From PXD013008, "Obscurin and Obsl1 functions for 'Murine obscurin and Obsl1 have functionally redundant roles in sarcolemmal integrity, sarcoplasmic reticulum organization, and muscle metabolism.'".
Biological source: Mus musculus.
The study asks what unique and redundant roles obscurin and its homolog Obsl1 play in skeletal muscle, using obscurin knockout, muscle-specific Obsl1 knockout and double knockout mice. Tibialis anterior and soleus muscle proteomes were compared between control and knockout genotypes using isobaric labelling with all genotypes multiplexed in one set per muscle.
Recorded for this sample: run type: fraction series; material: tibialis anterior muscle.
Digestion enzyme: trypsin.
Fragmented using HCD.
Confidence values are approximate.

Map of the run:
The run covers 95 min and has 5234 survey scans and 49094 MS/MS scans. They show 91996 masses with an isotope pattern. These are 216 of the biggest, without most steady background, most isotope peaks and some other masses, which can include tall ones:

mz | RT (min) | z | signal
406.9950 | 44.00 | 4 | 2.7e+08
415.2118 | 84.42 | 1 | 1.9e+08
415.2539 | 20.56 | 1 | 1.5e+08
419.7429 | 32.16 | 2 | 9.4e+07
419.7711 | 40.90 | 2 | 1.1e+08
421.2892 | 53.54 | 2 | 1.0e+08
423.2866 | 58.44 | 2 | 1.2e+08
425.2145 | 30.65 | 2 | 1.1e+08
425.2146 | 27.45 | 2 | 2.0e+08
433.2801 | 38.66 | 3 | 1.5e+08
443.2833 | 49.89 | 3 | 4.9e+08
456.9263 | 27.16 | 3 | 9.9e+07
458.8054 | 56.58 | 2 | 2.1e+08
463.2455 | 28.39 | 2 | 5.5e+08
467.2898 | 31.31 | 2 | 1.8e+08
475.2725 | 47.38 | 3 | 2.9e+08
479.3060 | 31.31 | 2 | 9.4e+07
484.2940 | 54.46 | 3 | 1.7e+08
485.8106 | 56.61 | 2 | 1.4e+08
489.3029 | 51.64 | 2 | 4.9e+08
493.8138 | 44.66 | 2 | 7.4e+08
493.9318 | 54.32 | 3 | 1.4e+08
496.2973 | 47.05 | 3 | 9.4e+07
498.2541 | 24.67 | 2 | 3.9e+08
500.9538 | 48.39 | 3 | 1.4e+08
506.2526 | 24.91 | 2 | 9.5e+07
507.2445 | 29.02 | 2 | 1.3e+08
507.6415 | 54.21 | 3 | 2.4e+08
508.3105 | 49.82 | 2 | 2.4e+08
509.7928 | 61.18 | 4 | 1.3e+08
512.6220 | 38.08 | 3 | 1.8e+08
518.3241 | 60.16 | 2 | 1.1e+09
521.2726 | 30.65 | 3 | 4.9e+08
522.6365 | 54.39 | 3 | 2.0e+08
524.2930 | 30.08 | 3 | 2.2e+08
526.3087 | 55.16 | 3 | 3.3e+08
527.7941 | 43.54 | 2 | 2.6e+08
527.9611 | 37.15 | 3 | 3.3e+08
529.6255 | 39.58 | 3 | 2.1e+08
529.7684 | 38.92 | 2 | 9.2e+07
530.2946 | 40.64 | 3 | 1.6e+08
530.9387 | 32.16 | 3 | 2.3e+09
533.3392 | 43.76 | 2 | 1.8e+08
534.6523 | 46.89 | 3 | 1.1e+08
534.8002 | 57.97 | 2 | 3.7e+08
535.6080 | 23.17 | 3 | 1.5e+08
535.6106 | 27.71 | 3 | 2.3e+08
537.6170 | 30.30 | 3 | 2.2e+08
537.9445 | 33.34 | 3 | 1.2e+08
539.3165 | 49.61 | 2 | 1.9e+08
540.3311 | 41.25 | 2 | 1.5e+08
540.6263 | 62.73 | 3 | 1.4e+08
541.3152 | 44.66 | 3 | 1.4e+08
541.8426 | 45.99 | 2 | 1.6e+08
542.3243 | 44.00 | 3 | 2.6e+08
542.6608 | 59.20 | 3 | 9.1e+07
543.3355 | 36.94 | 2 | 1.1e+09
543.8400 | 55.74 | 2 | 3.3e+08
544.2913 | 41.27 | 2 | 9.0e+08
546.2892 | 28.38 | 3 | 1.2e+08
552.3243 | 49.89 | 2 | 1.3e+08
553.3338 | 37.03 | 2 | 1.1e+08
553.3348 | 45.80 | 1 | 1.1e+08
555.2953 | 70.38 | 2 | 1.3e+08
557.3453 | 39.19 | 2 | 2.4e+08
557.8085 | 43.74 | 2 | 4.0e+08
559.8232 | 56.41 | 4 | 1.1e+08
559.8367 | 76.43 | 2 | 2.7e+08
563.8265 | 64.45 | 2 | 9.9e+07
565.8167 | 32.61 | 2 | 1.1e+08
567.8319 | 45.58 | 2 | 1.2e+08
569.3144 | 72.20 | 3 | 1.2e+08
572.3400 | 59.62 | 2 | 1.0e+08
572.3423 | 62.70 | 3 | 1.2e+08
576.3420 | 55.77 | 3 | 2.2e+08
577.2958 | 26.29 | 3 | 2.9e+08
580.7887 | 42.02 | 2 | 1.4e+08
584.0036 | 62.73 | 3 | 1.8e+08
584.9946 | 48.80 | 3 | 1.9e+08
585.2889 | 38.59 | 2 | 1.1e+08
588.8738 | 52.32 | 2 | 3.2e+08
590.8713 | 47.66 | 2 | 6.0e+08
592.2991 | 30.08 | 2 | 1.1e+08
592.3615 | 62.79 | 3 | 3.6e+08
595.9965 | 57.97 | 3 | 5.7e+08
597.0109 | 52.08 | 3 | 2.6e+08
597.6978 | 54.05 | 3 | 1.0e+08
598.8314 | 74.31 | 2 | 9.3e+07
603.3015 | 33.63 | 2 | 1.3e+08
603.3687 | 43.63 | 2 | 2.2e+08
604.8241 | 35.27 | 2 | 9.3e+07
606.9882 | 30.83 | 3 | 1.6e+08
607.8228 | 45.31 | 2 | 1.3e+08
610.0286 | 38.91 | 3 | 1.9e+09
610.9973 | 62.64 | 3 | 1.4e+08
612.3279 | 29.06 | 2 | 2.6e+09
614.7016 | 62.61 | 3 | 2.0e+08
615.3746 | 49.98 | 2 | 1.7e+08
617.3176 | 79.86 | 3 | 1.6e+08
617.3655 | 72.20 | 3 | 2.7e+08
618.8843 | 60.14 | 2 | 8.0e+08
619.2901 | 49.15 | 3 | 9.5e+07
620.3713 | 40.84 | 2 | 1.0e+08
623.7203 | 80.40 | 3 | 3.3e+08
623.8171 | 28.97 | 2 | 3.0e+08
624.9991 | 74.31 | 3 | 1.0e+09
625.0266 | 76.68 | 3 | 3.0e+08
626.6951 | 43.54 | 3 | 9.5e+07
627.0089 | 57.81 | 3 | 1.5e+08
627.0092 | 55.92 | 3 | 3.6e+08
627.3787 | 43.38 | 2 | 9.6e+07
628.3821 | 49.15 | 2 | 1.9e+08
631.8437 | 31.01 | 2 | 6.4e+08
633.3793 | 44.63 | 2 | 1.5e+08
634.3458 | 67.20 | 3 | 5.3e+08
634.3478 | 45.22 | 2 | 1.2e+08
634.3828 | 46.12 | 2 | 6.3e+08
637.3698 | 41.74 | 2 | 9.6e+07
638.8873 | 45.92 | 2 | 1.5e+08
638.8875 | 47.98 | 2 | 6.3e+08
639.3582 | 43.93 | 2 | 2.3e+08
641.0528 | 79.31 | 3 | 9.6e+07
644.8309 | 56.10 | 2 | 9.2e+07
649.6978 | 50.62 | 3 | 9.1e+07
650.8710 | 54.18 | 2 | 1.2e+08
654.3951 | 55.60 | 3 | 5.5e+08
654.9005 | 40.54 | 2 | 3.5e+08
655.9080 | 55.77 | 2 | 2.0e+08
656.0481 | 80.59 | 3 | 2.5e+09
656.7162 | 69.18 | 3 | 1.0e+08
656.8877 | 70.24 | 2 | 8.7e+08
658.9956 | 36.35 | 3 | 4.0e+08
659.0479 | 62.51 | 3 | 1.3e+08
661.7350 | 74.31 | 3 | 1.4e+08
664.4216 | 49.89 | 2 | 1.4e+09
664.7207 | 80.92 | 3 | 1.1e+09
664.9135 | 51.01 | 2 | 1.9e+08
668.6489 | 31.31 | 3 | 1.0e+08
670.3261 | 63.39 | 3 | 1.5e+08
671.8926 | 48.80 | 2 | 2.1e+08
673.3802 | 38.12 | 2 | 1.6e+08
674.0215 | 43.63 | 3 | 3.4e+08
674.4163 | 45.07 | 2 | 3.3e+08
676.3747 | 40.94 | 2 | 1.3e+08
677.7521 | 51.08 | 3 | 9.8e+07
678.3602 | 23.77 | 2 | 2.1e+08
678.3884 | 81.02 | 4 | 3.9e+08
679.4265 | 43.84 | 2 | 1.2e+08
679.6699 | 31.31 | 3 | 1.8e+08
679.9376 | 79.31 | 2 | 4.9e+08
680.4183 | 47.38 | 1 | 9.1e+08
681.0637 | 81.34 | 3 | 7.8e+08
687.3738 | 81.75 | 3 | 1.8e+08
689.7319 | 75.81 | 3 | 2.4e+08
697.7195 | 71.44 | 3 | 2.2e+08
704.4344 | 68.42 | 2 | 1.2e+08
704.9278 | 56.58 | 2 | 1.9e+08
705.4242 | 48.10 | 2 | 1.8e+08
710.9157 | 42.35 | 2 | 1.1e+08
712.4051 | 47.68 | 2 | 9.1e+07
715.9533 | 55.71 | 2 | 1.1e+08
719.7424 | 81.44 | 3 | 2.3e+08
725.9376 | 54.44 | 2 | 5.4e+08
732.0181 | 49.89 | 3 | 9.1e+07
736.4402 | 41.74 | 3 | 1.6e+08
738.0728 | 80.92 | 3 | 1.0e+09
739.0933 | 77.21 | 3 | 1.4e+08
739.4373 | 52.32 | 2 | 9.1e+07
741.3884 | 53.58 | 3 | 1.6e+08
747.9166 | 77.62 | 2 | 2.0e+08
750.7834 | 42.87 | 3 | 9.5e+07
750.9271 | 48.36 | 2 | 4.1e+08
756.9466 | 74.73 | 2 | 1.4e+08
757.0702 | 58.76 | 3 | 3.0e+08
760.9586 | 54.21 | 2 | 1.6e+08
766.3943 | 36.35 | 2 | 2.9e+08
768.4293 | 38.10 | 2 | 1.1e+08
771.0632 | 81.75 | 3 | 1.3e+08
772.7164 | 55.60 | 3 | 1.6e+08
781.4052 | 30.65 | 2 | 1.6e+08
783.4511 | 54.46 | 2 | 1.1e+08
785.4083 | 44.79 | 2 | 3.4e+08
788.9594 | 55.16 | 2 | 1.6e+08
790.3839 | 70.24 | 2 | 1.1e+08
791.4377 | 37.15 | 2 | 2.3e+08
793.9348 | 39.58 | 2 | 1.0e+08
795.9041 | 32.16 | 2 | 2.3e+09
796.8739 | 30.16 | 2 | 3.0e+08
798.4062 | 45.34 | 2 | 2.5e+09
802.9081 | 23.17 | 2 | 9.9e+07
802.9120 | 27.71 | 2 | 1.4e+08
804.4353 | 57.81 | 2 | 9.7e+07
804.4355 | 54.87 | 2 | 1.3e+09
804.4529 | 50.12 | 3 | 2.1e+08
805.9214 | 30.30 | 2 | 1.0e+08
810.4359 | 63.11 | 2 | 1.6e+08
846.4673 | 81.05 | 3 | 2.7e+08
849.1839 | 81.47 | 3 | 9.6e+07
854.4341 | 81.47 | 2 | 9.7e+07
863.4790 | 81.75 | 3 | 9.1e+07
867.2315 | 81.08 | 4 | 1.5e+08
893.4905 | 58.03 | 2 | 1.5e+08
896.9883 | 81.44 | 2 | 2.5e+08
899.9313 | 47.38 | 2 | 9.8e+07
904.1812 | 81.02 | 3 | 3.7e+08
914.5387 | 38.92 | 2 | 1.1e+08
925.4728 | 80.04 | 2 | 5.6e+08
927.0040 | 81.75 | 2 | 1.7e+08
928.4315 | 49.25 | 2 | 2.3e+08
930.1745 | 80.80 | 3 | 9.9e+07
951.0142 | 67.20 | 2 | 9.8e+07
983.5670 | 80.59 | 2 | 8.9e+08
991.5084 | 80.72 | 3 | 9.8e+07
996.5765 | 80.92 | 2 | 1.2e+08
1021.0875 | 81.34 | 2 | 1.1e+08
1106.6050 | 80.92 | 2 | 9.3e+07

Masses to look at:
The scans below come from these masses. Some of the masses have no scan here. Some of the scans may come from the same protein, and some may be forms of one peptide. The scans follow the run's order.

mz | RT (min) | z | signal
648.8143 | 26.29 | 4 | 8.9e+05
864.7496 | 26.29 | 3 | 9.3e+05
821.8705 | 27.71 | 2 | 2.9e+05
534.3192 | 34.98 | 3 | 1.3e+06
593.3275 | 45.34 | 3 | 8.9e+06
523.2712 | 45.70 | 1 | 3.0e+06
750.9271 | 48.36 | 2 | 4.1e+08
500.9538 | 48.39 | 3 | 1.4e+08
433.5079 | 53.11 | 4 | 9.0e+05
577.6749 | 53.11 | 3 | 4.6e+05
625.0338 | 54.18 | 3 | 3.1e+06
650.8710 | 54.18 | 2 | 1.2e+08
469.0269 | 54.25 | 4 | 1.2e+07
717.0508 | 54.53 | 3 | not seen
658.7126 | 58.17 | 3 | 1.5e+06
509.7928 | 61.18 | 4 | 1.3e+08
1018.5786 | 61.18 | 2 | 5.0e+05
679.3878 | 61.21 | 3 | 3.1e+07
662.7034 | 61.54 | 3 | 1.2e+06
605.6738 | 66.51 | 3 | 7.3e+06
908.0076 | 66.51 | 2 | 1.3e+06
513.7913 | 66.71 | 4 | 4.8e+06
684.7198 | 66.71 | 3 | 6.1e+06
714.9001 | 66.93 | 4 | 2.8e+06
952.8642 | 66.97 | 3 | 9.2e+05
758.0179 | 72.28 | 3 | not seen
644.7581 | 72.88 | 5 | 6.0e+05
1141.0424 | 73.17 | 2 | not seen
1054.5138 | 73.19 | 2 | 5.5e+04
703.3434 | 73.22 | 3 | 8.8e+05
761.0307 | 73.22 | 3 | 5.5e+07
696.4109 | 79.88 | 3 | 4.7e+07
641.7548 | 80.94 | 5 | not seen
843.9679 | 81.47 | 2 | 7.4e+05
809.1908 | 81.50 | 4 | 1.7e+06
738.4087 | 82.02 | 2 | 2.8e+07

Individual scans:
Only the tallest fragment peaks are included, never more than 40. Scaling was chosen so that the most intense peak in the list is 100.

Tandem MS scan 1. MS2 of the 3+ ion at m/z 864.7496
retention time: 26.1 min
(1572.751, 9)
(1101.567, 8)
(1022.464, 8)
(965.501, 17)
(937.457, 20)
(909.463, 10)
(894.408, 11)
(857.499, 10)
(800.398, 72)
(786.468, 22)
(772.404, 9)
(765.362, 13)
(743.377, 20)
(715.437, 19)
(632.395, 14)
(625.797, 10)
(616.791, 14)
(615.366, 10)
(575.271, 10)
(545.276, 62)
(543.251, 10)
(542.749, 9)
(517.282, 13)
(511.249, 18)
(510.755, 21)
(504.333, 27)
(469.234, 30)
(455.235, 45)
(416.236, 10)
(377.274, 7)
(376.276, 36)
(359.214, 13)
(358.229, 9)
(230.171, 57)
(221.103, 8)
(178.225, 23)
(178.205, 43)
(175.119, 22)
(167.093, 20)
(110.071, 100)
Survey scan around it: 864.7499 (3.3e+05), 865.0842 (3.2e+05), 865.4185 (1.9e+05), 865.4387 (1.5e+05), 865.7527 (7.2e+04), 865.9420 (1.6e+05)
Assignments:
110.071 immonium H
230.171 intact tag
359.214 b1
376.276 y1
416.236 b2
469.234 b7^2+
504.333 y2
517.282 a3
542.749 b8^2+
543.251 b8^2+ isotope
545.276 b3
615.366 y3-NH3
632.395 y3
743.377 b5
772.404 a6
786.468 y5-CH4SO
800.398 b6
857.499 y6-CH4SO
909.463 a7
937.457 b7
1101.567 y8-CH4SO
Sequences that fit:
  [TMT6plex]-EGEPTGHM[Oxidation]ETLDEAAM[Oxidation]QQK[TMT6plex] (confidence 99%)

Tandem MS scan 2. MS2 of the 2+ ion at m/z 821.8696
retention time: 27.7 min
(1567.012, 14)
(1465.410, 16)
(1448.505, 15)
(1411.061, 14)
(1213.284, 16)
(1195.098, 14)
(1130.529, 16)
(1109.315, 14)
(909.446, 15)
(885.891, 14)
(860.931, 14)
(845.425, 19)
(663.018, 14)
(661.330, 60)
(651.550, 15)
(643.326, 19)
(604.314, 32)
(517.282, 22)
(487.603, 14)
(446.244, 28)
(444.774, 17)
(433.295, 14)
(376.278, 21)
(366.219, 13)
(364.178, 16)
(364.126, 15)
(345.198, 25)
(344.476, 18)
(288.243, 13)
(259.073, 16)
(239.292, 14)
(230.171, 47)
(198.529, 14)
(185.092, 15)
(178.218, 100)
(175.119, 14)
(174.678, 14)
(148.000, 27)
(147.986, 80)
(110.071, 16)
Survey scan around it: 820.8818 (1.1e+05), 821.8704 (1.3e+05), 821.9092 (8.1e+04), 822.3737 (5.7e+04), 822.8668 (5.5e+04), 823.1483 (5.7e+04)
Assignments:
230.171 intact tag
345.198 b1
446.244 b2
517.282 b3
604.314 b4
643.326 b5-H2O
661.330 b5
845.425 b7
1130.529 b10-H2O
Sequences that fit:
  [TMT6plex]-DTASGPSTDSM[Oxidation]ELS (confidence 90%)

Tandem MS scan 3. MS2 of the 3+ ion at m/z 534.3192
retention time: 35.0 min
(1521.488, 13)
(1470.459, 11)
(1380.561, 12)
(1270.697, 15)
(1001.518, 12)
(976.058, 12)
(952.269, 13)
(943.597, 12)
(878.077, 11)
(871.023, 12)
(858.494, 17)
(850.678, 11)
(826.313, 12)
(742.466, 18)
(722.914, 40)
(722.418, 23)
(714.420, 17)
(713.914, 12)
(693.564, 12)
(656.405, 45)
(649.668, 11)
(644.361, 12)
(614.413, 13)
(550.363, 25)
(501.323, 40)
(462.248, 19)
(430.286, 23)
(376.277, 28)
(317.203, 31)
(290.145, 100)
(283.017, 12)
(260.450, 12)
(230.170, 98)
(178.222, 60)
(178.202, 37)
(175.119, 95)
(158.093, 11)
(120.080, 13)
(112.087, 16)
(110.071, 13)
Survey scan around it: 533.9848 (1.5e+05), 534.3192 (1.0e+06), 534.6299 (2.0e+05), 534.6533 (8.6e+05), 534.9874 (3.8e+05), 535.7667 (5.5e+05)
Assignments:
112.087 immonium R-NH3
158.093 y1-NH3
175.119 y1
230.170 intact tag
290.145 y2
317.203 b1
430.286 b2
501.323 b3
550.363 b6^2+
614.413 b4
656.405 b8^2+
713.914 b9^2+
714.420 b9^2+ isotope
742.466 b5
Sequences that fit:
  [TMT6plex]-SLAIQK[TMT6plex]PDDR (confidence 99%)

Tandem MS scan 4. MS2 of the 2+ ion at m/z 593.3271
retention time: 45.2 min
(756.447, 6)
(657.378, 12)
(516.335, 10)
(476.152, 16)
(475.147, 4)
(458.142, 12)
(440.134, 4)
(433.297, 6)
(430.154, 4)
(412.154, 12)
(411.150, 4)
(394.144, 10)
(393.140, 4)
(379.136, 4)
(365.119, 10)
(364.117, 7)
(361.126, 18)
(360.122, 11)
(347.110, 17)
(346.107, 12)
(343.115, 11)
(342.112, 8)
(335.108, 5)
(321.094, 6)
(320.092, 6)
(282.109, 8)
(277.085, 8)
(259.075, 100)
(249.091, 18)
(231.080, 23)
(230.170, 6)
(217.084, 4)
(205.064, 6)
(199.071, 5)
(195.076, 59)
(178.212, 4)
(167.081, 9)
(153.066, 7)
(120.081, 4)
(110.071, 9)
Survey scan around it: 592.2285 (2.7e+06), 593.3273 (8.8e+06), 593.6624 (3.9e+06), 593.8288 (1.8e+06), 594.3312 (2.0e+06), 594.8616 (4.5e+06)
Assignments:
110.071 immonium H
120.081 immonium F
230.170 intact tag
Sequences that fit:
  [TMT6plex]-FLISDQPH (confidence 55%)
  another sequence or form (confidence 45%)

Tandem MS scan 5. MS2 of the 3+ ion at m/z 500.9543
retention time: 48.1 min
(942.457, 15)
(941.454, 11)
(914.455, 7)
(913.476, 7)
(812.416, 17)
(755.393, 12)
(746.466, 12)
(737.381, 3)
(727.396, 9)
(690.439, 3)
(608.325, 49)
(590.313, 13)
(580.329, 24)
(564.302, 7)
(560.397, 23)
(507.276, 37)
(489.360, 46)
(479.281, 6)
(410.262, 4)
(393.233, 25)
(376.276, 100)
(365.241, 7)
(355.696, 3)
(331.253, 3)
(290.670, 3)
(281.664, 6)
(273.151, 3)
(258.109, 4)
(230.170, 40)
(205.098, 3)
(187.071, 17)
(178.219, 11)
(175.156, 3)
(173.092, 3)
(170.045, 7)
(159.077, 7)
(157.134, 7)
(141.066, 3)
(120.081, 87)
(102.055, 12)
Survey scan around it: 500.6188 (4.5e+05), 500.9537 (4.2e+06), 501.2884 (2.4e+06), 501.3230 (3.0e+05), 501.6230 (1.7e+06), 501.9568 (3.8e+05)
Assignments:
102.055 immonium E
120.081 immonium F
159.077 int(GE-CO)
187.071 int(GE)
205.098 int(FG)
230.170 intact tag
258.109 int(GEA)
365.241 a1
376.276 y1
393.233 b1
479.281 a2
489.360 y2
507.276 b2
560.397 y3
580.329 a3
590.313 b3-H2O
608.325 b3
727.396 a4
737.381 b4-H2O
746.466 y5
755.393 b4
812.416 b5
941.454 b6
Sequences that fit:
  [TMT6plex]-YNTFGEALK[TMT6plex] (confidence 99%)

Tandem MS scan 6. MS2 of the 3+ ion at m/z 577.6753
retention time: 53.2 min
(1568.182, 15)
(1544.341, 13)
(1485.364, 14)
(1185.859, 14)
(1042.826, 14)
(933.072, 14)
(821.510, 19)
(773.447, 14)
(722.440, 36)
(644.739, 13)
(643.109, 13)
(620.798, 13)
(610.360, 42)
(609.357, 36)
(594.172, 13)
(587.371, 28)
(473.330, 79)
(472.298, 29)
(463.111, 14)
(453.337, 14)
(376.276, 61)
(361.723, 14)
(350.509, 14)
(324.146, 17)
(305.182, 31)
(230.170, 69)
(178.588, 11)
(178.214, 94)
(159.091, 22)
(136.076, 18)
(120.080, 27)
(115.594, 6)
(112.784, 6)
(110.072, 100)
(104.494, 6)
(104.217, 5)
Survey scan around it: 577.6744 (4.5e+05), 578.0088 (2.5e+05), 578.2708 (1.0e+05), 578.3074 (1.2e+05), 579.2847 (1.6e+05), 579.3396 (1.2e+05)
Assignments:
110.072 immonium H
159.091 immonium W
230.170 intact tag
305.182 b3^2+
324.146 int(HW)
361.723 b4^2+
376.276 y1
472.298 b2
473.330 y2
587.371 y3
609.357 b3
722.440 b4
773.447 y4
821.510 b5
Sequences that fit:
  [TMT6plex]-ELHLVHWNPK[TMT6plex] (confidence 99%)

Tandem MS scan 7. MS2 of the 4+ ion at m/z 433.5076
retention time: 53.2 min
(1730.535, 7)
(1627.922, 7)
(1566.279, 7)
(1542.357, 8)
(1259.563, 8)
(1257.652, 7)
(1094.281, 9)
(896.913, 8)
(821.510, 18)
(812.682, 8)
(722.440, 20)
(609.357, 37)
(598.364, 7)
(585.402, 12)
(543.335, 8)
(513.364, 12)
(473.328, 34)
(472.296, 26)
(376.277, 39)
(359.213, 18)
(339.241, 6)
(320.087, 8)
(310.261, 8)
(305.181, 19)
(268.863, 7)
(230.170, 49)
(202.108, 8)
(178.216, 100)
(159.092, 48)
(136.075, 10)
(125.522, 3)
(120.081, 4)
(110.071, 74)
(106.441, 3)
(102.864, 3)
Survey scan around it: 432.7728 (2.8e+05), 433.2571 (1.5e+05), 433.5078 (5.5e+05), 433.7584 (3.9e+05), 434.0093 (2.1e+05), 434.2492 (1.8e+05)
Same neutral mass as scan 6, in a different charge state and at about the same time. Shared peaks include that scan's b2, b3, b3^2+, b4, b5, y1 and y2.
Assignments:
110.071 immonium H
159.092 immonium W
230.170 intact tag
305.181 b3^2+
359.213 b1
376.277 y1
472.296 b2
473.328 y2
609.357 b3
722.440 b4
821.510 b5
Sequences that fit:
  [TMT6plex]-ELHLVHWNPK[TMT6plex] (confidence 99%)

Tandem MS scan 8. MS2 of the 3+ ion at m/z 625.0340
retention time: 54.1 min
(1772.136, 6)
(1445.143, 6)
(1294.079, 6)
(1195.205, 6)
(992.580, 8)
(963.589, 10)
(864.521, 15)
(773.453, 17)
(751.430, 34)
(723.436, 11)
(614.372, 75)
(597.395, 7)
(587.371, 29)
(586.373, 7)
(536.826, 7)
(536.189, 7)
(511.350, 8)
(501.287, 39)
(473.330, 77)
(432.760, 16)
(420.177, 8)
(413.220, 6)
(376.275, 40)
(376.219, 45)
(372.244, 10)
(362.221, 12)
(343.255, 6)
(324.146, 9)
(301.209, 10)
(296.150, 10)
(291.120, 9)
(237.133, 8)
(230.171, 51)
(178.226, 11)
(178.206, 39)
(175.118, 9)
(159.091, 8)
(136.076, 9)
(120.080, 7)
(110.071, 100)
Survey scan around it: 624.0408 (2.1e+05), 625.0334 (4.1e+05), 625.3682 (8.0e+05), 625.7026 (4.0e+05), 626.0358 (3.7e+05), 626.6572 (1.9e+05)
Relative to scan 6, this peptide measures about 142.08 Da heavier. Recurring here: that scan's y1, y2, y3 and y4. Shifted by that mass, divided by the ion's charge: that scan's b2 to 614.372 (b4 here), b3 to 751.430 (b5 here), b3^2+ to 376.219 (b5^2+ here), b4 to 864.521 (b6 here), b4^2+ to 432.760 (b6^2+ here).
Assignments:
110.071 immonium H
159.091 immonium W
230.171 intact tag
237.133 int(VH)
296.150 int(HW-CO)
301.209 b1
324.146 int(HW)
372.244 b2
376.219 b5^2+
376.275 y1
432.760 b6^2+
473.330 y2
501.287 b3
586.373 a4
587.371 y3
614.372 b4
723.436 a5
751.430 b5
773.453 y4
864.521 b6
963.589 b7
Sequences that fit:
  [TMT6plex]-AAELHLVHWNPK[TMT6plex] (confidence 99%)

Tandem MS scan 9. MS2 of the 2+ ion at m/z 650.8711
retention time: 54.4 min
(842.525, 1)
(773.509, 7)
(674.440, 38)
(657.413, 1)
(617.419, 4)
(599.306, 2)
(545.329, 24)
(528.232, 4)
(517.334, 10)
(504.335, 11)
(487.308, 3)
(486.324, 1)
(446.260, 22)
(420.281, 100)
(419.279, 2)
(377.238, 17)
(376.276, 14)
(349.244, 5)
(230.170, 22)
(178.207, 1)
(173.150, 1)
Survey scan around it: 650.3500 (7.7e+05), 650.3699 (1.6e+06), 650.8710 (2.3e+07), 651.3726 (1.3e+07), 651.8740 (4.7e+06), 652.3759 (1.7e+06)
Assignments: none made
Sequences that fit: unknown

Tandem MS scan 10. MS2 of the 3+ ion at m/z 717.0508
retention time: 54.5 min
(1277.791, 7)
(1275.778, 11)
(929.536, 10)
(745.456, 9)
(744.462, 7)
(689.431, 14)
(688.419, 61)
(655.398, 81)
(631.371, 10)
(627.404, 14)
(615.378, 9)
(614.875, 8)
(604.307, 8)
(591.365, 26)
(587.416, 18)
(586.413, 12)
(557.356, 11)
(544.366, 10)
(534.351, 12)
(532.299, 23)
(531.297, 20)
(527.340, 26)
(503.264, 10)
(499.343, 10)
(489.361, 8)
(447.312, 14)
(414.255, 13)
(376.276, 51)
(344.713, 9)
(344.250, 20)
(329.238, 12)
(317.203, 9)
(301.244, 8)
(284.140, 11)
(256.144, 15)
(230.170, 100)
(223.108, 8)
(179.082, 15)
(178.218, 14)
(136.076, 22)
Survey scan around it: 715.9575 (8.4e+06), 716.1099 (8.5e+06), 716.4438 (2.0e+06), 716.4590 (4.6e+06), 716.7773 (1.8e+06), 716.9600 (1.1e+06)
Assignments:
136.076 immonium Y
230.170 intact tag
256.144 int(PW-CO)
284.140 int(PW)
344.713 y5^2+
376.276 y1
414.255 b2
447.312 y2
499.343 a3
527.340 b3
591.365 y4
627.404 a4
655.398 b4
688.419 y5
Sequences that fit:
  [TMT6plex]-PSLQPWSASYDPGSAK[TMT6plex] (confidence 99%)

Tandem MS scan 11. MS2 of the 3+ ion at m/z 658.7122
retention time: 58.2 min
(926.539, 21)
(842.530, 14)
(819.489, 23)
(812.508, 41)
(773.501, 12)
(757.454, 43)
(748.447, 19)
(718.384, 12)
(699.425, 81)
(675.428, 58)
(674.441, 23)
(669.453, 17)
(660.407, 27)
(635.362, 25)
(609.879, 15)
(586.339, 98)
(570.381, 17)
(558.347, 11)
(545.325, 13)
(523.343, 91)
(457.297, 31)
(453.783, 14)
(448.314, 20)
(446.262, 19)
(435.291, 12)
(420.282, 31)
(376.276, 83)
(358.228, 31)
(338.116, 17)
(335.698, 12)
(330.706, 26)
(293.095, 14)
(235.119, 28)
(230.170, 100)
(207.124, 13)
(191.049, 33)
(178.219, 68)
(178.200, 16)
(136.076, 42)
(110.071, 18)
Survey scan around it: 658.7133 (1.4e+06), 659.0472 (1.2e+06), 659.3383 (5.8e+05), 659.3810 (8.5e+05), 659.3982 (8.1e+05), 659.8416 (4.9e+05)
Assignments:
110.071 immonium H
136.076 immonium Y
207.124 int(PH-CO)
230.170 intact tag
235.119 int(PH)
330.706 y3^2+
358.228 b1
376.276 y1
457.297 b2
523.343 y2
558.347 a3
586.339 b3
660.407 y3
699.425 b4
757.454 y4
812.508 b5
Sequences that fit:
  [TMT6plex]-QVEILNQYPHFK[TMT6plex] (confidence 99%)

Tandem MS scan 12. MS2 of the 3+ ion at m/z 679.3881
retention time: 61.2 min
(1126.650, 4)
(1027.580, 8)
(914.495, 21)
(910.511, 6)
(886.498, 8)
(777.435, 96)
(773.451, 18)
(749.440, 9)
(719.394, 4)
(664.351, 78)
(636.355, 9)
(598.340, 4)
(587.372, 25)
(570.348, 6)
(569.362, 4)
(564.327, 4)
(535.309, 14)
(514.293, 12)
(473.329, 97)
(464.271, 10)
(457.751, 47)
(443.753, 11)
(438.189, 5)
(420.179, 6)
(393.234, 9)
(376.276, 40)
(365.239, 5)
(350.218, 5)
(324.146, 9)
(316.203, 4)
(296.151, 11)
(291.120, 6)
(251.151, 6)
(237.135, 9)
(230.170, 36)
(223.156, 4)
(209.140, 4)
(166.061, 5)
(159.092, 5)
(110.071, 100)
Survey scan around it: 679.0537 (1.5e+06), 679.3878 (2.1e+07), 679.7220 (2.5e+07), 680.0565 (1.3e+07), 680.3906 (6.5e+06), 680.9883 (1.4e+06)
Against scan 8, this peptide measures about 163.06 Da heavier. Shared peaks include scan 8's y1, y2, y3 and y4. Shifted by that mass: scan 8's b1 to 464.271 (b2 here), b2 to 535.309 (b3 here), b3 to 664.351 (b4 here), b4 to 777.435 (b5 here), b5 to 914.495 (b6 here).
Assignments:
110.071 immonium H
159.092 immonium W
209.140 int(VH-CO)
223.156 int(LH-CO)
230.170 intact tag
237.135 int(VH)
251.151 int(LH)
296.151 int(HW-CO)
324.146 int(HW)
350.218 int(HLV)
365.239 a1
376.276 y1
393.234 b1
438.189 int(HWN)
457.751 b6^2+
464.271 b2
473.329 y2
514.293 b7^2+
535.309 b3
569.362 y3-H2O
570.348 y3-NH3
587.372 y3
636.355 a4
664.351 b4
749.440 a5
773.451 y4
777.435 b5
886.498 a6
910.511 y5
914.495 b6
1027.580 b7
1126.650 b8
Sequences that fit:
  [TMT6plex]-YAAELHLVHWNPK[TMT6plex] (confidence 99%)

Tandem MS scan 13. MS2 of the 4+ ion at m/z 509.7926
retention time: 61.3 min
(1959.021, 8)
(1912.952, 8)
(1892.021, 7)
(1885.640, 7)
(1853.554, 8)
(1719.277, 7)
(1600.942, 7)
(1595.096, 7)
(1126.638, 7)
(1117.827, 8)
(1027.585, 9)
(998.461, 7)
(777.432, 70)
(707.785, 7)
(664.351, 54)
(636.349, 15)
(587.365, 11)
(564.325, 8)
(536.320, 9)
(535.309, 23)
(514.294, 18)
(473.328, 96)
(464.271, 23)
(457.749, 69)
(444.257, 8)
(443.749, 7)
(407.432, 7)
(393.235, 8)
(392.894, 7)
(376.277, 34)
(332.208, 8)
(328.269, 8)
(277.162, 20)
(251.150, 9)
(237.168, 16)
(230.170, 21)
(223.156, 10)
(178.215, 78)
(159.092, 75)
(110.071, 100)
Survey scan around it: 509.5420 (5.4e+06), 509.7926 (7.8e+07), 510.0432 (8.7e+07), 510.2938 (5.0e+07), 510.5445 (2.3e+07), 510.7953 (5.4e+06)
The same neutral mass as scan 12, in a different charge state and at about the same time. The peaks in common include scan 12's b5, b6^2+, b7, b7^2+, b8, y1, y2 and y3.
Assignments:
110.071 immonium H
159.092 immonium W
223.156 int(LH-CO)
230.170 intact tag
237.168 y2^2+
251.150 int(LH)
376.277 y1
393.235 b1
457.749 b6^2+
464.271 b2
473.328 y2
514.294 b7^2+
535.309 b3
587.365 y3
664.351 b4
777.432 b5
1027.585 b7
1126.638 b8
Sequences that fit:
  [TMT6plex]-YAAELHLVHWNPK[TMT6plex] (confidence 99%)

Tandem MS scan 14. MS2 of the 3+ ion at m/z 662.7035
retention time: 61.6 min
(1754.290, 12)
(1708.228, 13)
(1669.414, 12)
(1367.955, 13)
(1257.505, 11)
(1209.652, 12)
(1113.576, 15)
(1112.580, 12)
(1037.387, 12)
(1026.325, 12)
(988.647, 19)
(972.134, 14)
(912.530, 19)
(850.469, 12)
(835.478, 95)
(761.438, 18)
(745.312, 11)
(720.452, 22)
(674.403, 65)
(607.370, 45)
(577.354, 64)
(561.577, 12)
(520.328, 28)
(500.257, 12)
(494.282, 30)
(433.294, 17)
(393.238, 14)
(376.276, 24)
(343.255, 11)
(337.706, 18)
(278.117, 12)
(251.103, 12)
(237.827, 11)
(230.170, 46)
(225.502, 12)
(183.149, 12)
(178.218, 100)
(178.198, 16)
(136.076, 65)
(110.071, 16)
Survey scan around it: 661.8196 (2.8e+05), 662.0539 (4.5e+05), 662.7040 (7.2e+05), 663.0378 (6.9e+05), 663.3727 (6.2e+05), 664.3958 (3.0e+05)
Assignments:
136.076 immonium Y
230.170 intact tag
337.706 y5^2+
376.276 y1
393.238 b1
433.294 y2
494.282 b2
520.328 y3
577.354 y4
607.370 b3
674.403 y5
720.452 b4
761.438 y6
835.478 b5
1112.580 b7
1113.576 b7 isotope
Sequences that fit:
  [TMT6plex]-YTLIDYNLSPGSGK[TMT6plex] (confidence 99%)

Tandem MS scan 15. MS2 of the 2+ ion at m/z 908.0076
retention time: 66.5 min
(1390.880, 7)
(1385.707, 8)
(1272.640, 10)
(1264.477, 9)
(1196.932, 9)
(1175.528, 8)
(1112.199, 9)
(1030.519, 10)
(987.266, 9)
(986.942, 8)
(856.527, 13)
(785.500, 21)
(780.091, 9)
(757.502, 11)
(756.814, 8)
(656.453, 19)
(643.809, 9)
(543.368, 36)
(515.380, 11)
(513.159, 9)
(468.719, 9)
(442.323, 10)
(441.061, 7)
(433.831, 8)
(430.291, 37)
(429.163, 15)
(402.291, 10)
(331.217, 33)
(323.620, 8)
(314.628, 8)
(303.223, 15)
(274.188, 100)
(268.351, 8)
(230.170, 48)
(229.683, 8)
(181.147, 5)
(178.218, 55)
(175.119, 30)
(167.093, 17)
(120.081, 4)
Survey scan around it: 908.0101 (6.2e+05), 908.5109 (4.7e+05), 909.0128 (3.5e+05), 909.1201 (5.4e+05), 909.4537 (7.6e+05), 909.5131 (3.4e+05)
Assignments:
175.119 y1
230.170 intact tag
274.188 y2
303.223 a1
331.217 b1
402.291 a2
429.163 int(PSED)
430.291 b2
515.380 a3
543.368 b3
656.453 b4
757.502 a5
785.500 b5
856.527 b6
1030.519 y10
1272.640 y12
1385.707 y13
Sequences that fit:
  [TMT6plex]-TVLLEALGSPSEDVR (confidence 99%)

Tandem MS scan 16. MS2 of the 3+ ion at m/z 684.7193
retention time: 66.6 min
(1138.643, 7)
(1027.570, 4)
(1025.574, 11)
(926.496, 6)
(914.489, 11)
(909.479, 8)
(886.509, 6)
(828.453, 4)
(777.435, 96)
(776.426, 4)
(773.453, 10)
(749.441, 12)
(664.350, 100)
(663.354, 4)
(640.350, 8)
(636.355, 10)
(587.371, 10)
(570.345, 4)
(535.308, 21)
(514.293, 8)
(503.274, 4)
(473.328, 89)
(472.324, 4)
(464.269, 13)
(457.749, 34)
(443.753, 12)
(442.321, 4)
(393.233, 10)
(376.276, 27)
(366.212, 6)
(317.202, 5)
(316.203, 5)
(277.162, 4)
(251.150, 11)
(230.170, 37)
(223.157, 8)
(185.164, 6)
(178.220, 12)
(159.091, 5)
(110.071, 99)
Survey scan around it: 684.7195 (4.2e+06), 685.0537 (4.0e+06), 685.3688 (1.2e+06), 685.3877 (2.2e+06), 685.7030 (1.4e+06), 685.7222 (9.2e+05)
Relative to scan 12, the neutral mass is about 15.99 Da heavier. Shared peaks include that scan's b6, b6^2+, b7, b7^2+, y1, y2, y3 and y4. Moved by the same mass: that scan's y5 to 926.496.
Assignments:
110.071 immonium H
159.091 immonium W
223.157 int(LH-CO)
230.170 intact tag
251.150 int(LH)
366.212 int(LVH[Oxidation])
376.276 y1
393.233 b1
457.749 b6^2+
464.269 b2
473.328 y2
503.274 int(HLVH[Oxidation])
514.293 b7^2+
535.308 b3
570.345 y3-NH3
587.371 y3
636.355 a4
640.350 b9^2+
664.350 b4
749.441 a5
773.453 y4
777.435 b5
909.479 y5-NH3
914.489 b6
926.496 y5
1025.574 y6
1027.570 b7
Sequences that fit:
  [TMT6plex]-YAAELHLVH[Oxidation]WNPK[TMT6plex] (confidence 90%)

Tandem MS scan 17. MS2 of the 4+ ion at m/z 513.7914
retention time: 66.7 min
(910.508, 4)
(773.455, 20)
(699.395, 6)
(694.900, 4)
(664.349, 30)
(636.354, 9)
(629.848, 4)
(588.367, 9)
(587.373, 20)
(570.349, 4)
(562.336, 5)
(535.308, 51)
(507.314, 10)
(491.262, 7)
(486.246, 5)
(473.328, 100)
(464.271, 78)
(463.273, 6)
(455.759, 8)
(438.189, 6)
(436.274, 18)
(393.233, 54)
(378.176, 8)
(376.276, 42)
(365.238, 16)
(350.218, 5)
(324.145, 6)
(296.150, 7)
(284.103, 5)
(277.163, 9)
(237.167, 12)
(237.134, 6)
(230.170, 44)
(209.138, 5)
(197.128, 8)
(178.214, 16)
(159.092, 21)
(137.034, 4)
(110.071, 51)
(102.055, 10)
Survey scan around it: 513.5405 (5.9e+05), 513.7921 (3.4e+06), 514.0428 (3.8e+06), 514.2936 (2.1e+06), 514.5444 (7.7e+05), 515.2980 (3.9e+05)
The same neutral mass as scan 16, at another charge and at about the same time. A modification may sit on another residue here, which would move the fragments between the two sites. Recurring here: that scan's b1, b2, b3, b4, y1, y2, y3 and y4.
Assignments:
102.055 immonium E
110.071 immonium H
159.092 immonium W
209.138 int(VH-CO)
230.170 intact tag
237.134 int(VH)
237.167 y2^2+
296.150 int(HW-CO)
324.145 int(HW)
350.218 int(LVH)
365.238 a1
376.276 y1
393.233 b1
436.274 a2
438.189 int(HWN)
455.759 y5^2+
464.271 b2
473.328 y2
507.314 a3
535.308 b3
570.349 y3-NH3
587.373 y3
629.848 y8-NH3^2+
636.354 a4
664.349 b4
694.900 y9^2+
773.455 y4
910.508 y5
Sequences that fit:
  [TMT6plex]-YAAELH[Oxidation]LVHWNPK[TMT6plex] (confidence 70%)
  another sequence or form (confidence 30%)

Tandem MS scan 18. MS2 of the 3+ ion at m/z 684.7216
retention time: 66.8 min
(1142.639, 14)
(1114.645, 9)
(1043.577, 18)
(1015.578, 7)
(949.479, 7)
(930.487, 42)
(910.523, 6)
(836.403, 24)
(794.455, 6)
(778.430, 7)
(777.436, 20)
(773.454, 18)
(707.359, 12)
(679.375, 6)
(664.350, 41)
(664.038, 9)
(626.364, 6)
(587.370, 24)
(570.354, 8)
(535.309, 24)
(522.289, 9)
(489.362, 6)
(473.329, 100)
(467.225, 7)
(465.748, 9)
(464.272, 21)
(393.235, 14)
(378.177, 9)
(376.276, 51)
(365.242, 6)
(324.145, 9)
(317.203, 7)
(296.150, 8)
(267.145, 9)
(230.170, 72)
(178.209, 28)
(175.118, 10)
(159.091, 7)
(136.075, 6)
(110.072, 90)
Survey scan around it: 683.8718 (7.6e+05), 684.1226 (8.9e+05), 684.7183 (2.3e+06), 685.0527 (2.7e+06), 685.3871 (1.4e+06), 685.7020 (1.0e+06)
The same precursor as scan 16 and at about the same time. A modification may sit on another residue here, which would move the fragments between the two sites. Recurring here: that scan's b2, b3, b4, b5, y1, y2, y3 and y4.
Assignments:
110.072 immonium H
136.075 immonium Y
159.091 immonium W
230.170 intact tag
267.145 int(LH[Oxidation])
296.150 int(HW-CO)
324.145 int(HW)
365.242 a1
376.276 y1
393.235 b1
464.272 b2
465.748 b6^2+
467.225 int(AELH[Oxidation])
473.329 y2
522.289 b7^2+
535.309 b3
570.354 y3-NH3
587.370 y3
664.350 b4
773.454 y4
777.436 b5
910.523 y5
930.487 b6
1015.578 a7
1043.577 b7
1114.645 a8
1142.639 b8
Sequences that fit:
  [TMT6plex]-YAAELH[Oxidation]LVHWNPK[TMT6plex] (confidence 90%)

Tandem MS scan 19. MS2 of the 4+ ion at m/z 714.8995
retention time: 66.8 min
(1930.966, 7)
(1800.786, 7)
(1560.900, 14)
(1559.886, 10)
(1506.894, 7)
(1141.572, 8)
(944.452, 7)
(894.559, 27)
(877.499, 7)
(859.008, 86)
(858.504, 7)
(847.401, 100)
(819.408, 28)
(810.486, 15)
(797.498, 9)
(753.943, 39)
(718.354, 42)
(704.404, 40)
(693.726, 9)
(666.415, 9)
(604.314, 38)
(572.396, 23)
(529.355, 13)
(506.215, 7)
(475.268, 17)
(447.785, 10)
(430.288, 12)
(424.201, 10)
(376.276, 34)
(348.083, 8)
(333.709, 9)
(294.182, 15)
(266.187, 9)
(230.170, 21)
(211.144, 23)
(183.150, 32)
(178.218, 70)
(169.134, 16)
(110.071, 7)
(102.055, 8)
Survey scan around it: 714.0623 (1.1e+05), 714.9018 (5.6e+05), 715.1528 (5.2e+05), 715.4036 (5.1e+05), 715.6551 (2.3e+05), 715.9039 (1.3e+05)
Assignments:
102.055 immonium E
183.150 int(PL-CO)
211.144 int(PL)
230.170 intact tag
294.182 int(PPV)
376.276 y1
447.785 y6^2+
475.268 b3
572.396 y3
604.314 b4
704.404 y10^2+
718.354 b5
753.943 y11^2+
797.498 y5
810.486 y12^2+
819.408 a6
847.401 b6
859.008 y13^2+
894.559 y6
944.452 b7
1506.894 y11
Sequences that fit:
  [TMT6plex]-SSAENEPPVPLVGNWRPPQPVK[TMT6plex] (confidence 99%)

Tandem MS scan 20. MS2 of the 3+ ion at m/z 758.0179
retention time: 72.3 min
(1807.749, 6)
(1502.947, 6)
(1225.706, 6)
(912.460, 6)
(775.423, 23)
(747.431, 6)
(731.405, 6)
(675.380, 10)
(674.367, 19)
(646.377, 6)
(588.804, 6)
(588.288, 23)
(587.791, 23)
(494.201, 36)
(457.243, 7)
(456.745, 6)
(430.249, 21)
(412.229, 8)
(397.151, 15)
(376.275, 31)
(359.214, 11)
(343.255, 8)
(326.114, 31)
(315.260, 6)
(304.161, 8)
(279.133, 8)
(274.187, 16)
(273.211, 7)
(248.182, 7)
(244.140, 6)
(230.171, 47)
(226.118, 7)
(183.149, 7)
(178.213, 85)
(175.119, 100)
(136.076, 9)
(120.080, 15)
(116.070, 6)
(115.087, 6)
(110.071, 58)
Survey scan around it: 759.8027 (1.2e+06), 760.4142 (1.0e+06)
Assignments:
110.071 immonium H
120.080 immonium F
175.119 y1
230.171 intact tag
326.114 y2
359.214 b1
397.151 y3
430.249 b2
456.745 b6^2+
457.243 b6^2+ isotope
494.201 y4
587.791 b8^2+
588.288 b8^2+ isotope
646.377 a4
674.367 b4
747.431 a5
775.423 b5
Sequences that fit:
  [TMT6plex]-EAPFTHFDPSC[Carbamidomethyl]LFPAC[Trioxidation]R (confidence 90%)

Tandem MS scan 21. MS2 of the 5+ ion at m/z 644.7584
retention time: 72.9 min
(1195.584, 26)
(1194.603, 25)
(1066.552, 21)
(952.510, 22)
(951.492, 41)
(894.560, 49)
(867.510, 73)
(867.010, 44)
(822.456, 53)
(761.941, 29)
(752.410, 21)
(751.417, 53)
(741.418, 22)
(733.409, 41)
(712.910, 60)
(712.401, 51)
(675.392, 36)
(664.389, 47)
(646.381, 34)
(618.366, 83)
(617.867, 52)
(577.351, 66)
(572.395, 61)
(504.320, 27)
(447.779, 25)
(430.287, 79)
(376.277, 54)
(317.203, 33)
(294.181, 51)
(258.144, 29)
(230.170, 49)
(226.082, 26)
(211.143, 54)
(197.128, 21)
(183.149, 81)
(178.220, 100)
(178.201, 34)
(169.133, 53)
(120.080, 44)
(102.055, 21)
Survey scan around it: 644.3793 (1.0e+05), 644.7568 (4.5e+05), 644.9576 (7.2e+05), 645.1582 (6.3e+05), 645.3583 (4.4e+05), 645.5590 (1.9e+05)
Relative to scan 19, this peptide measures about 363.19 Da heavier. The peaks in common include that scan's y1, y3, y6 and y6^2+.
Assignments:
102.055 immonium E
120.080 immonium F
169.133 int(PV-CO)
183.149 int(PL-CO)
197.128 int(PV)
211.143 int(PL)
230.170 intact tag
294.181 int(PPV)
317.203 b1
376.277 y1
430.287 b2
447.779 y6^2+
504.320 int(PPVPL)
572.395 y3
577.351 b3
618.366 y8-NH3^2+
646.381 b4-H2O
664.389 b4
675.392 y9-NH3^2+
712.401 y10^2+
733.409 b5-H2O
751.417 b5
761.941 y11^2+
822.456 b6
867.010 y13^2+
867.510 y13^2+ isotope
894.560 y6
951.492 b7
1194.603 b9
Sequences that fit:
  [TMT6plex]-SLFSSAENEPPVPLVGNW[Oxidation]RPPQPVK[TMT6plex] (confidence 70%)
  another sequence or form (confidence 30%)

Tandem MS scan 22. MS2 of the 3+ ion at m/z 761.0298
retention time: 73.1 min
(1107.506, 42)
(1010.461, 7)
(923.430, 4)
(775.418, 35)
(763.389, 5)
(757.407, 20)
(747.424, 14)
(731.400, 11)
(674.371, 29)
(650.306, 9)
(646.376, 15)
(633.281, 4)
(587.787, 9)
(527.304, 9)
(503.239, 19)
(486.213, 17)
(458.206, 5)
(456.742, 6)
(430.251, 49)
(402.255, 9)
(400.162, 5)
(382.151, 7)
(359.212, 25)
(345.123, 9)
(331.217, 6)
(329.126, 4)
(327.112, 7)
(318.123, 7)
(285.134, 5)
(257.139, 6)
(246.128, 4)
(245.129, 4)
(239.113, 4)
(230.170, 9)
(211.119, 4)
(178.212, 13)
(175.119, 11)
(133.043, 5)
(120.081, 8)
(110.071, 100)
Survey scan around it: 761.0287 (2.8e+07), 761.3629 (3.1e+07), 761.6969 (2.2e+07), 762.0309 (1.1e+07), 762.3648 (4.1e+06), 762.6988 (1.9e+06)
Against scan 20, this peptide measures about 9.04 Da heavier. Recurring here: scan 20's b1, b2, b4, b5, b6^2+, b8^2+ and y1. Shifted by that mass: scan 20's y4 to 503.239.
Assignments:
110.071 immonium H
120.081 immonium F
133.043 immonium C(cam)
175.119 y1
211.119 int(TH-CO)
230.170 intact tag
239.113 int(TH)
245.129 int(PF)
257.139 int(HF-CO)
285.134 int(HF)
318.123 y2-NH3
327.112 int(PSC[Carbamidomethyl]-H2O)
329.126 int(PAC[Carbamidomethyl])
331.217 a1
345.123 int(PSC[Carbamidomethyl])
359.212 b1
400.162 int(HFD)
402.255 a2
430.251 b2
456.742 b6^2+
458.206 int(PSC[Carbamidomethyl]L)
486.213 y4-NH3
503.239 y4
527.304 b3
587.787 b8^2+
633.281 y5-NH3
646.376 a4
650.306 y5
674.371 b4
747.424 a5
757.407 b5-H2O
763.389 y6
775.418 b5
923.430 y7
1010.461 y8
1107.506 y9
Sequences that fit:
  [TMT6plex]-EAPFTHFDPSC[Carbamidomethyl]LFPAC[Carbamidomethyl]R (confidence 99%)

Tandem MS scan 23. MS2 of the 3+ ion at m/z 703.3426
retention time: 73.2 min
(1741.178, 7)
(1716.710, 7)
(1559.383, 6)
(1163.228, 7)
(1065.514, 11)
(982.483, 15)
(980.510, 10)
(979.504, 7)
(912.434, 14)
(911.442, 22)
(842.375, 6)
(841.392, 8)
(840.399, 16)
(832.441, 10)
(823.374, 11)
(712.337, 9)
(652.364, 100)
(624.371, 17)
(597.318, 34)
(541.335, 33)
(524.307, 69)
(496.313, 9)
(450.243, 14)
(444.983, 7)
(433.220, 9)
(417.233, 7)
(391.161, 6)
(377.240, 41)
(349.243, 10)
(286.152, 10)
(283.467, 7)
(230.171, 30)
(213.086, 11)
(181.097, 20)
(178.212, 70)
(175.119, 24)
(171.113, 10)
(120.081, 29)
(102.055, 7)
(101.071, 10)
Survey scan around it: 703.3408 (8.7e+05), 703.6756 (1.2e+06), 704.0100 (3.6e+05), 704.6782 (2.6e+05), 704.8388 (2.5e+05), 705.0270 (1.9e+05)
Assignments:
101.071 immonium Q
102.055 immonium E
120.081 immonium F
175.119 y1
230.171 intact tag
286.152 y2-NH3
349.243 a1
377.240 b1
391.161 int(QDF)
433.220 y3-NH3
450.243 y3
496.313 a2
524.307 b2
597.318 y4
624.371 a3
652.364 b3
712.337 y5
823.374 y6-NH3
832.441 b5-H2O
840.399 y6
911.442 y7
979.504 b6
982.483 y8
1065.514 y9-CH4SO
Sequences that fit:
  [TMT6plex]-FFQPTEM[Oxidation]AAQDFFQR (confidence 99%)

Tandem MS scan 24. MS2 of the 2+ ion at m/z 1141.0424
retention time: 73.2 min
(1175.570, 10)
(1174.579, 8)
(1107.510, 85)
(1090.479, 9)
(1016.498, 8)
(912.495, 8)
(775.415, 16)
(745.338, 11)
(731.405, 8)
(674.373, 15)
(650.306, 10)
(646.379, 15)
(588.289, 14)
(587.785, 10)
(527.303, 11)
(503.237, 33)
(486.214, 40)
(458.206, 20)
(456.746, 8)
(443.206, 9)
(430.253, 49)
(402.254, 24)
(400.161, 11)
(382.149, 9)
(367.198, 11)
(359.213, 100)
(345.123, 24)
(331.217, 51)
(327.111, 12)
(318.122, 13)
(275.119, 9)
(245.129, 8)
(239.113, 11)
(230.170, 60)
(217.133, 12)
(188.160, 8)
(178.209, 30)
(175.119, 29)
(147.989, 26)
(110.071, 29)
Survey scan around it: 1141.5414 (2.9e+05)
Same neutral mass as scan 22, in a different charge state and at about the same time. Recurring here: that scan's b3, b4, b5, b8^2+, y1, y4, y5 and y9.
Assignments:
110.071 immonium H
175.119 y1
217.133 int(PF-CO)
230.170 intact tag
239.113 int(TH)
245.129 int(PF)
318.122 y2-NH3
327.111 int(PSC[Carbamidomethyl]-H2O)
331.217 a1
345.123 int(PSC[Carbamidomethyl])
359.213 b1
400.161 int(HFD)
402.254 a2
430.253 b2
458.206 int(PSC[Carbamidomethyl]L)
486.214 y4-NH3
503.237 y4
527.303 b3
587.785 b8^2+
588.289 b8^2+ isotope
646.379 a4
650.306 y5
674.373 b4
775.415 b5
912.495 b6
1090.479 y9-NH3
1107.510 y9
1174.579 b8
Sequences that fit:
  [TMT6plex]-EAPFTHFDPSC[Carbamidomethyl]LFPAC[Carbamidomethyl]R (confidence 99%)

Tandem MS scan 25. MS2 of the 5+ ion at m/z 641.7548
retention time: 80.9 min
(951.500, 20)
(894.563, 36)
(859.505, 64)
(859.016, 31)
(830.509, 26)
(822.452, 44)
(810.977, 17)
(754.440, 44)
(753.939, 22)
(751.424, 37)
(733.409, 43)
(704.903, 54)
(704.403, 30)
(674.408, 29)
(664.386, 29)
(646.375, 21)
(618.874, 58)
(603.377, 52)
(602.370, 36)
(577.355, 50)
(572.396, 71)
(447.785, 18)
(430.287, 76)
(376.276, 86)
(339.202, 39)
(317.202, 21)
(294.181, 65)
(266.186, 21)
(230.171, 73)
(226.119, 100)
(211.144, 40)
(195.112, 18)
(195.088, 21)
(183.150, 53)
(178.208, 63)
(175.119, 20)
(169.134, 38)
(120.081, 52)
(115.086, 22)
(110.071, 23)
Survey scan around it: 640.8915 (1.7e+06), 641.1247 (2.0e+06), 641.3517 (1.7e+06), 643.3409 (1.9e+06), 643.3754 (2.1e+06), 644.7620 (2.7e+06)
Against scan 19, the neutral mass is about 348.17 Da heavier. Recurring here: scan 19's y1, y3, y6 and y6^2+.
Assignments:
120.081 immonium F
183.150 int(PL-CO)
195.112 int(PP)
211.144 int(PL)
226.119 int(PQ)
230.171 intact tag
294.181 int(PPV)
317.202 b1
376.276 y1
430.287 b2
447.785 y6^2+
572.396 y3
577.355 b3
618.874 y8^2+
646.375 b4-H2O
664.386 b4
704.903 y10^2+
733.409 b5-H2O
751.424 b5
754.440 y11^2+
810.977 y12^2+
822.452 b6
859.505 y13^2+
894.563 y6
951.500 b7
Sequences that fit:
  [TMT6plex]-SLFSSAENEPPVPLVGN[Deamidated]WRPPQPVK[TMT6plex] (confidence 98%)

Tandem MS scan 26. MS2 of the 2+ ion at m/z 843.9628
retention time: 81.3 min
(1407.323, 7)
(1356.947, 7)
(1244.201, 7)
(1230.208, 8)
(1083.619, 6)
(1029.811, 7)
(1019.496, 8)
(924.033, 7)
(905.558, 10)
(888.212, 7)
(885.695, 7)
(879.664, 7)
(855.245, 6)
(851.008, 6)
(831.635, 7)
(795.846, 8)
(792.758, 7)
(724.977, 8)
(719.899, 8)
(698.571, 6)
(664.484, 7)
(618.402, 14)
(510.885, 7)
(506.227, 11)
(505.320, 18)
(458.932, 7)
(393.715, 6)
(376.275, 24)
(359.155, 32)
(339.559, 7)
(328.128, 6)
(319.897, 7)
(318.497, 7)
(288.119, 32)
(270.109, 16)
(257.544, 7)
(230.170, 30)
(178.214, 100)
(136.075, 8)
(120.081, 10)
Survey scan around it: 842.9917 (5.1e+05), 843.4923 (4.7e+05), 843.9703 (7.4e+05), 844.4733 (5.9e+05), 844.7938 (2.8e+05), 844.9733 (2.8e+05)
Assignments:
120.081 immonium F
136.075 immonium Y
230.170 intact tag
270.109 b3-H2O
288.119 b3
359.155 b4
376.275 y1
505.320 y2
506.227 b5
618.402 y3
719.899 y11-H2O^2+
905.558 y6
Sequences that fit:
  [Acetyl]-STGAFYISSLLEK[TMT6plex] (confidence 99%)

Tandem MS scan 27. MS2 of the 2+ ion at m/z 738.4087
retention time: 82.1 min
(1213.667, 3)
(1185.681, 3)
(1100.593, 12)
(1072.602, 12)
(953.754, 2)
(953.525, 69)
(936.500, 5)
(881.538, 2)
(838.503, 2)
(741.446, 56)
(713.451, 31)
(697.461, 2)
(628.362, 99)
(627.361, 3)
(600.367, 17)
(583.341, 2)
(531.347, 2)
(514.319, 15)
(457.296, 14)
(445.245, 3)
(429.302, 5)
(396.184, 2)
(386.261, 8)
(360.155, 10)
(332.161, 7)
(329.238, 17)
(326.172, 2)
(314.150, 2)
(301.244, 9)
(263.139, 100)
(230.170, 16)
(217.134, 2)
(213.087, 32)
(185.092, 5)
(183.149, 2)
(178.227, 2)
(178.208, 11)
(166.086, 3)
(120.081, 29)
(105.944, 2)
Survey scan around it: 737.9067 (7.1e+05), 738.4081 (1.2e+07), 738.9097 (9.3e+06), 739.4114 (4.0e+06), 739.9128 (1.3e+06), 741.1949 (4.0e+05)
Assignments:
120.081 immonium F
166.086 y1
185.092 int(PD-CO)
213.087 int(PD)
230.170 intact tag
263.139 y2
301.244 a1
326.172 int(LPD)
329.238 b1
360.155 int(PDF)
386.261 b2
429.302 a3
457.296 b3
514.319 b4
600.367 a5
628.362 b5
713.451 a6
741.446 b6
838.503 b7
936.500 b8-NH3
953.525 b8
1072.602 a9
1100.593 b9
1185.681 a10
1213.667 b10
Sequences that fit:
  [TMT6plex]-VGAGNLPDFLPF (confidence 99%)

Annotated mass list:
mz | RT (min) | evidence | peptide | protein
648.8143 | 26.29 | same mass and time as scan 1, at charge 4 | [TMT6plex]-EGEPTGHM[Oxidation]ETLDEAAM[Oxidation]QQK[TMT6plex] | Cmya5
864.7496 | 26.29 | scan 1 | [TMT6plex]-EGEPTGHM[Oxidation]ETLDEAAM[Oxidation]QQK[TMT6plex] | Cmya5
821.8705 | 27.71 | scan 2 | [TMT6plex]-DTASGPSTDSM[Oxidation]ELS | Cand2
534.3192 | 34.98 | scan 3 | [TMT6plex]-SLAIQK[TMT6plex]PDDR | Cmya5
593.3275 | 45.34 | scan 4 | [TMT6plex]-FLISDQPH (uncertain) | Cand2, if the peptide is right
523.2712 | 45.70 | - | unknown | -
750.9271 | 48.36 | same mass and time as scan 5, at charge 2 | [TMT6plex]-YNTFGEALK[TMT6plex] | Ca3
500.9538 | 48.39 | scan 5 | [TMT6plex]-YNTFGEALK[TMT6plex] | Ca3
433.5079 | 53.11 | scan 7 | [TMT6plex]-ELHLVHWNPK[TMT6plex] | Ca3
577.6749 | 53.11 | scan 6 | [TMT6plex]-ELHLVHWNPK[TMT6plex] | Ca3
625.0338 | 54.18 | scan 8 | [TMT6plex]-AAELHLVHWNPK[TMT6plex] | Ca3
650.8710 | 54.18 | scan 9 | unknown | -
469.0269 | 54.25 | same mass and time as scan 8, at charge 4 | [TMT6plex]-AAELHLVHWNPK[TMT6plex] | Ca3
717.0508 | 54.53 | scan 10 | [TMT6plex]-PSLQPWSASYDPGSAK[TMT6plex] | Ca3
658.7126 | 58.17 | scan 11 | [TMT6plex]-QVEILNQYPHFK[TMT6plex] | Ephx1
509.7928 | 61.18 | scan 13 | [TMT6plex]-YAAELHLVHWNPK[TMT6plex] | Ca3
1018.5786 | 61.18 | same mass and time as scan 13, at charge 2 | [TMT6plex]-YAAELHLVHWNPK[TMT6plex] | Ca3
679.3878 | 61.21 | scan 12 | [TMT6plex]-YAAELHLVHWNPK[TMT6plex] | Ca3
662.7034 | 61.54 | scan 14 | [TMT6plex]-YTLIDYNLSPGSGK[TMT6plex] | Cmya5
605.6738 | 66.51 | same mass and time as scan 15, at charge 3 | [TMT6plex]-TVLLEALGSPSEDVR | Cand2
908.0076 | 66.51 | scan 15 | [TMT6plex]-TVLLEALGSPSEDVR | Cand2
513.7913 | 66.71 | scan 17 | [TMT6plex]-YAAELH[Oxidation]LVHWNPK[TMT6plex] (uncertain) | Ca3, if the peptide is right
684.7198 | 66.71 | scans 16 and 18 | [TMT6plex]-YAAELH[Oxidation]LVHWNPK[TMT6plex] | Ca3
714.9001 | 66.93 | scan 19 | [TMT6plex]-SSAENEPPVPLVGNWRPPQPVK[TMT6plex] | Ca3
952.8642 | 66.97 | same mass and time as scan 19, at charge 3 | [TMT6plex]-SSAENEPPVPLVGNWRPPQPVK[TMT6plex] | Ca3
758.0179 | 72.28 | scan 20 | [TMT6plex]-EAPFTHFDPSC[Carbamidomethyl]LFPAC[Trioxidation]R | Ca3
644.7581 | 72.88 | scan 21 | [TMT6plex]-SLFSSAENEPPVPLVGNW[Oxidation]RPPQPVK[TMT6plex] (uncertain) | Ca3, if the peptide is right
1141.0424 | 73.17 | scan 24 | [TMT6plex]-EAPFTHFDPSC[Carbamidomethyl]LFPAC[Carbamidomethyl]R | Ca3
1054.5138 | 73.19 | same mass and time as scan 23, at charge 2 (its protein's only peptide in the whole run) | [TMT6plex]-FFQPTEM[Oxidation]AAQDFFQR | Ap2a1 (rests on one peptide)
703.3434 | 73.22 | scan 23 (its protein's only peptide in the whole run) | [TMT6plex]-FFQPTEM[Oxidation]AAQDFFQR | Ap2a1 (rests on one peptide)
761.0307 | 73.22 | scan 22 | [TMT6plex]-EAPFTHFDPSC[Carbamidomethyl]LFPAC[Carbamidomethyl]R | Ca3
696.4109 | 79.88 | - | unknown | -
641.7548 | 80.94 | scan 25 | [TMT6plex]-SLFSSAENEPPVPLVGN[Deamidated]WRPPQPVK[TMT6plex] | Ca3
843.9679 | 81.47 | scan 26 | [Acetyl]-STGAFYISSLLEK[TMT6plex] | Cand2
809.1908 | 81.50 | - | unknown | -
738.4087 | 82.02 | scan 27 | [TMT6plex]-VGAGNLPDFLPF | Cand2

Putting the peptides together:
- Scans 1, 3 and 14: 3 peptides of Cardiomyopathy-associated protein 5 (Cmya5, Q70KF4). These scans cover residues 2735-2748, 2807-2816 and 2982-3000 of its 3739 residues.
- Scans 2, 15, 26 and 27: 4 peptides of Cullin-associated NEDD8-dissociated protein 2 (Cand2, Q6ZQ73). These scans cover residues 2-14, 863-877, 887-898 and 1222-1235 of its 1235 residues. Scan 4 may belong here too.
- Scans 5, 6, 7, 8, 10, 12, 13, 16, 18, 19, 20, 22, 24 and 25: 8 peptides of Carbonic anhydrase 3 (Ca3, P16015). These scans cover residues 42-57, 114-135, 172-188 and 227-251 of its 260 residues. Scans 17 and 21 may belong here too.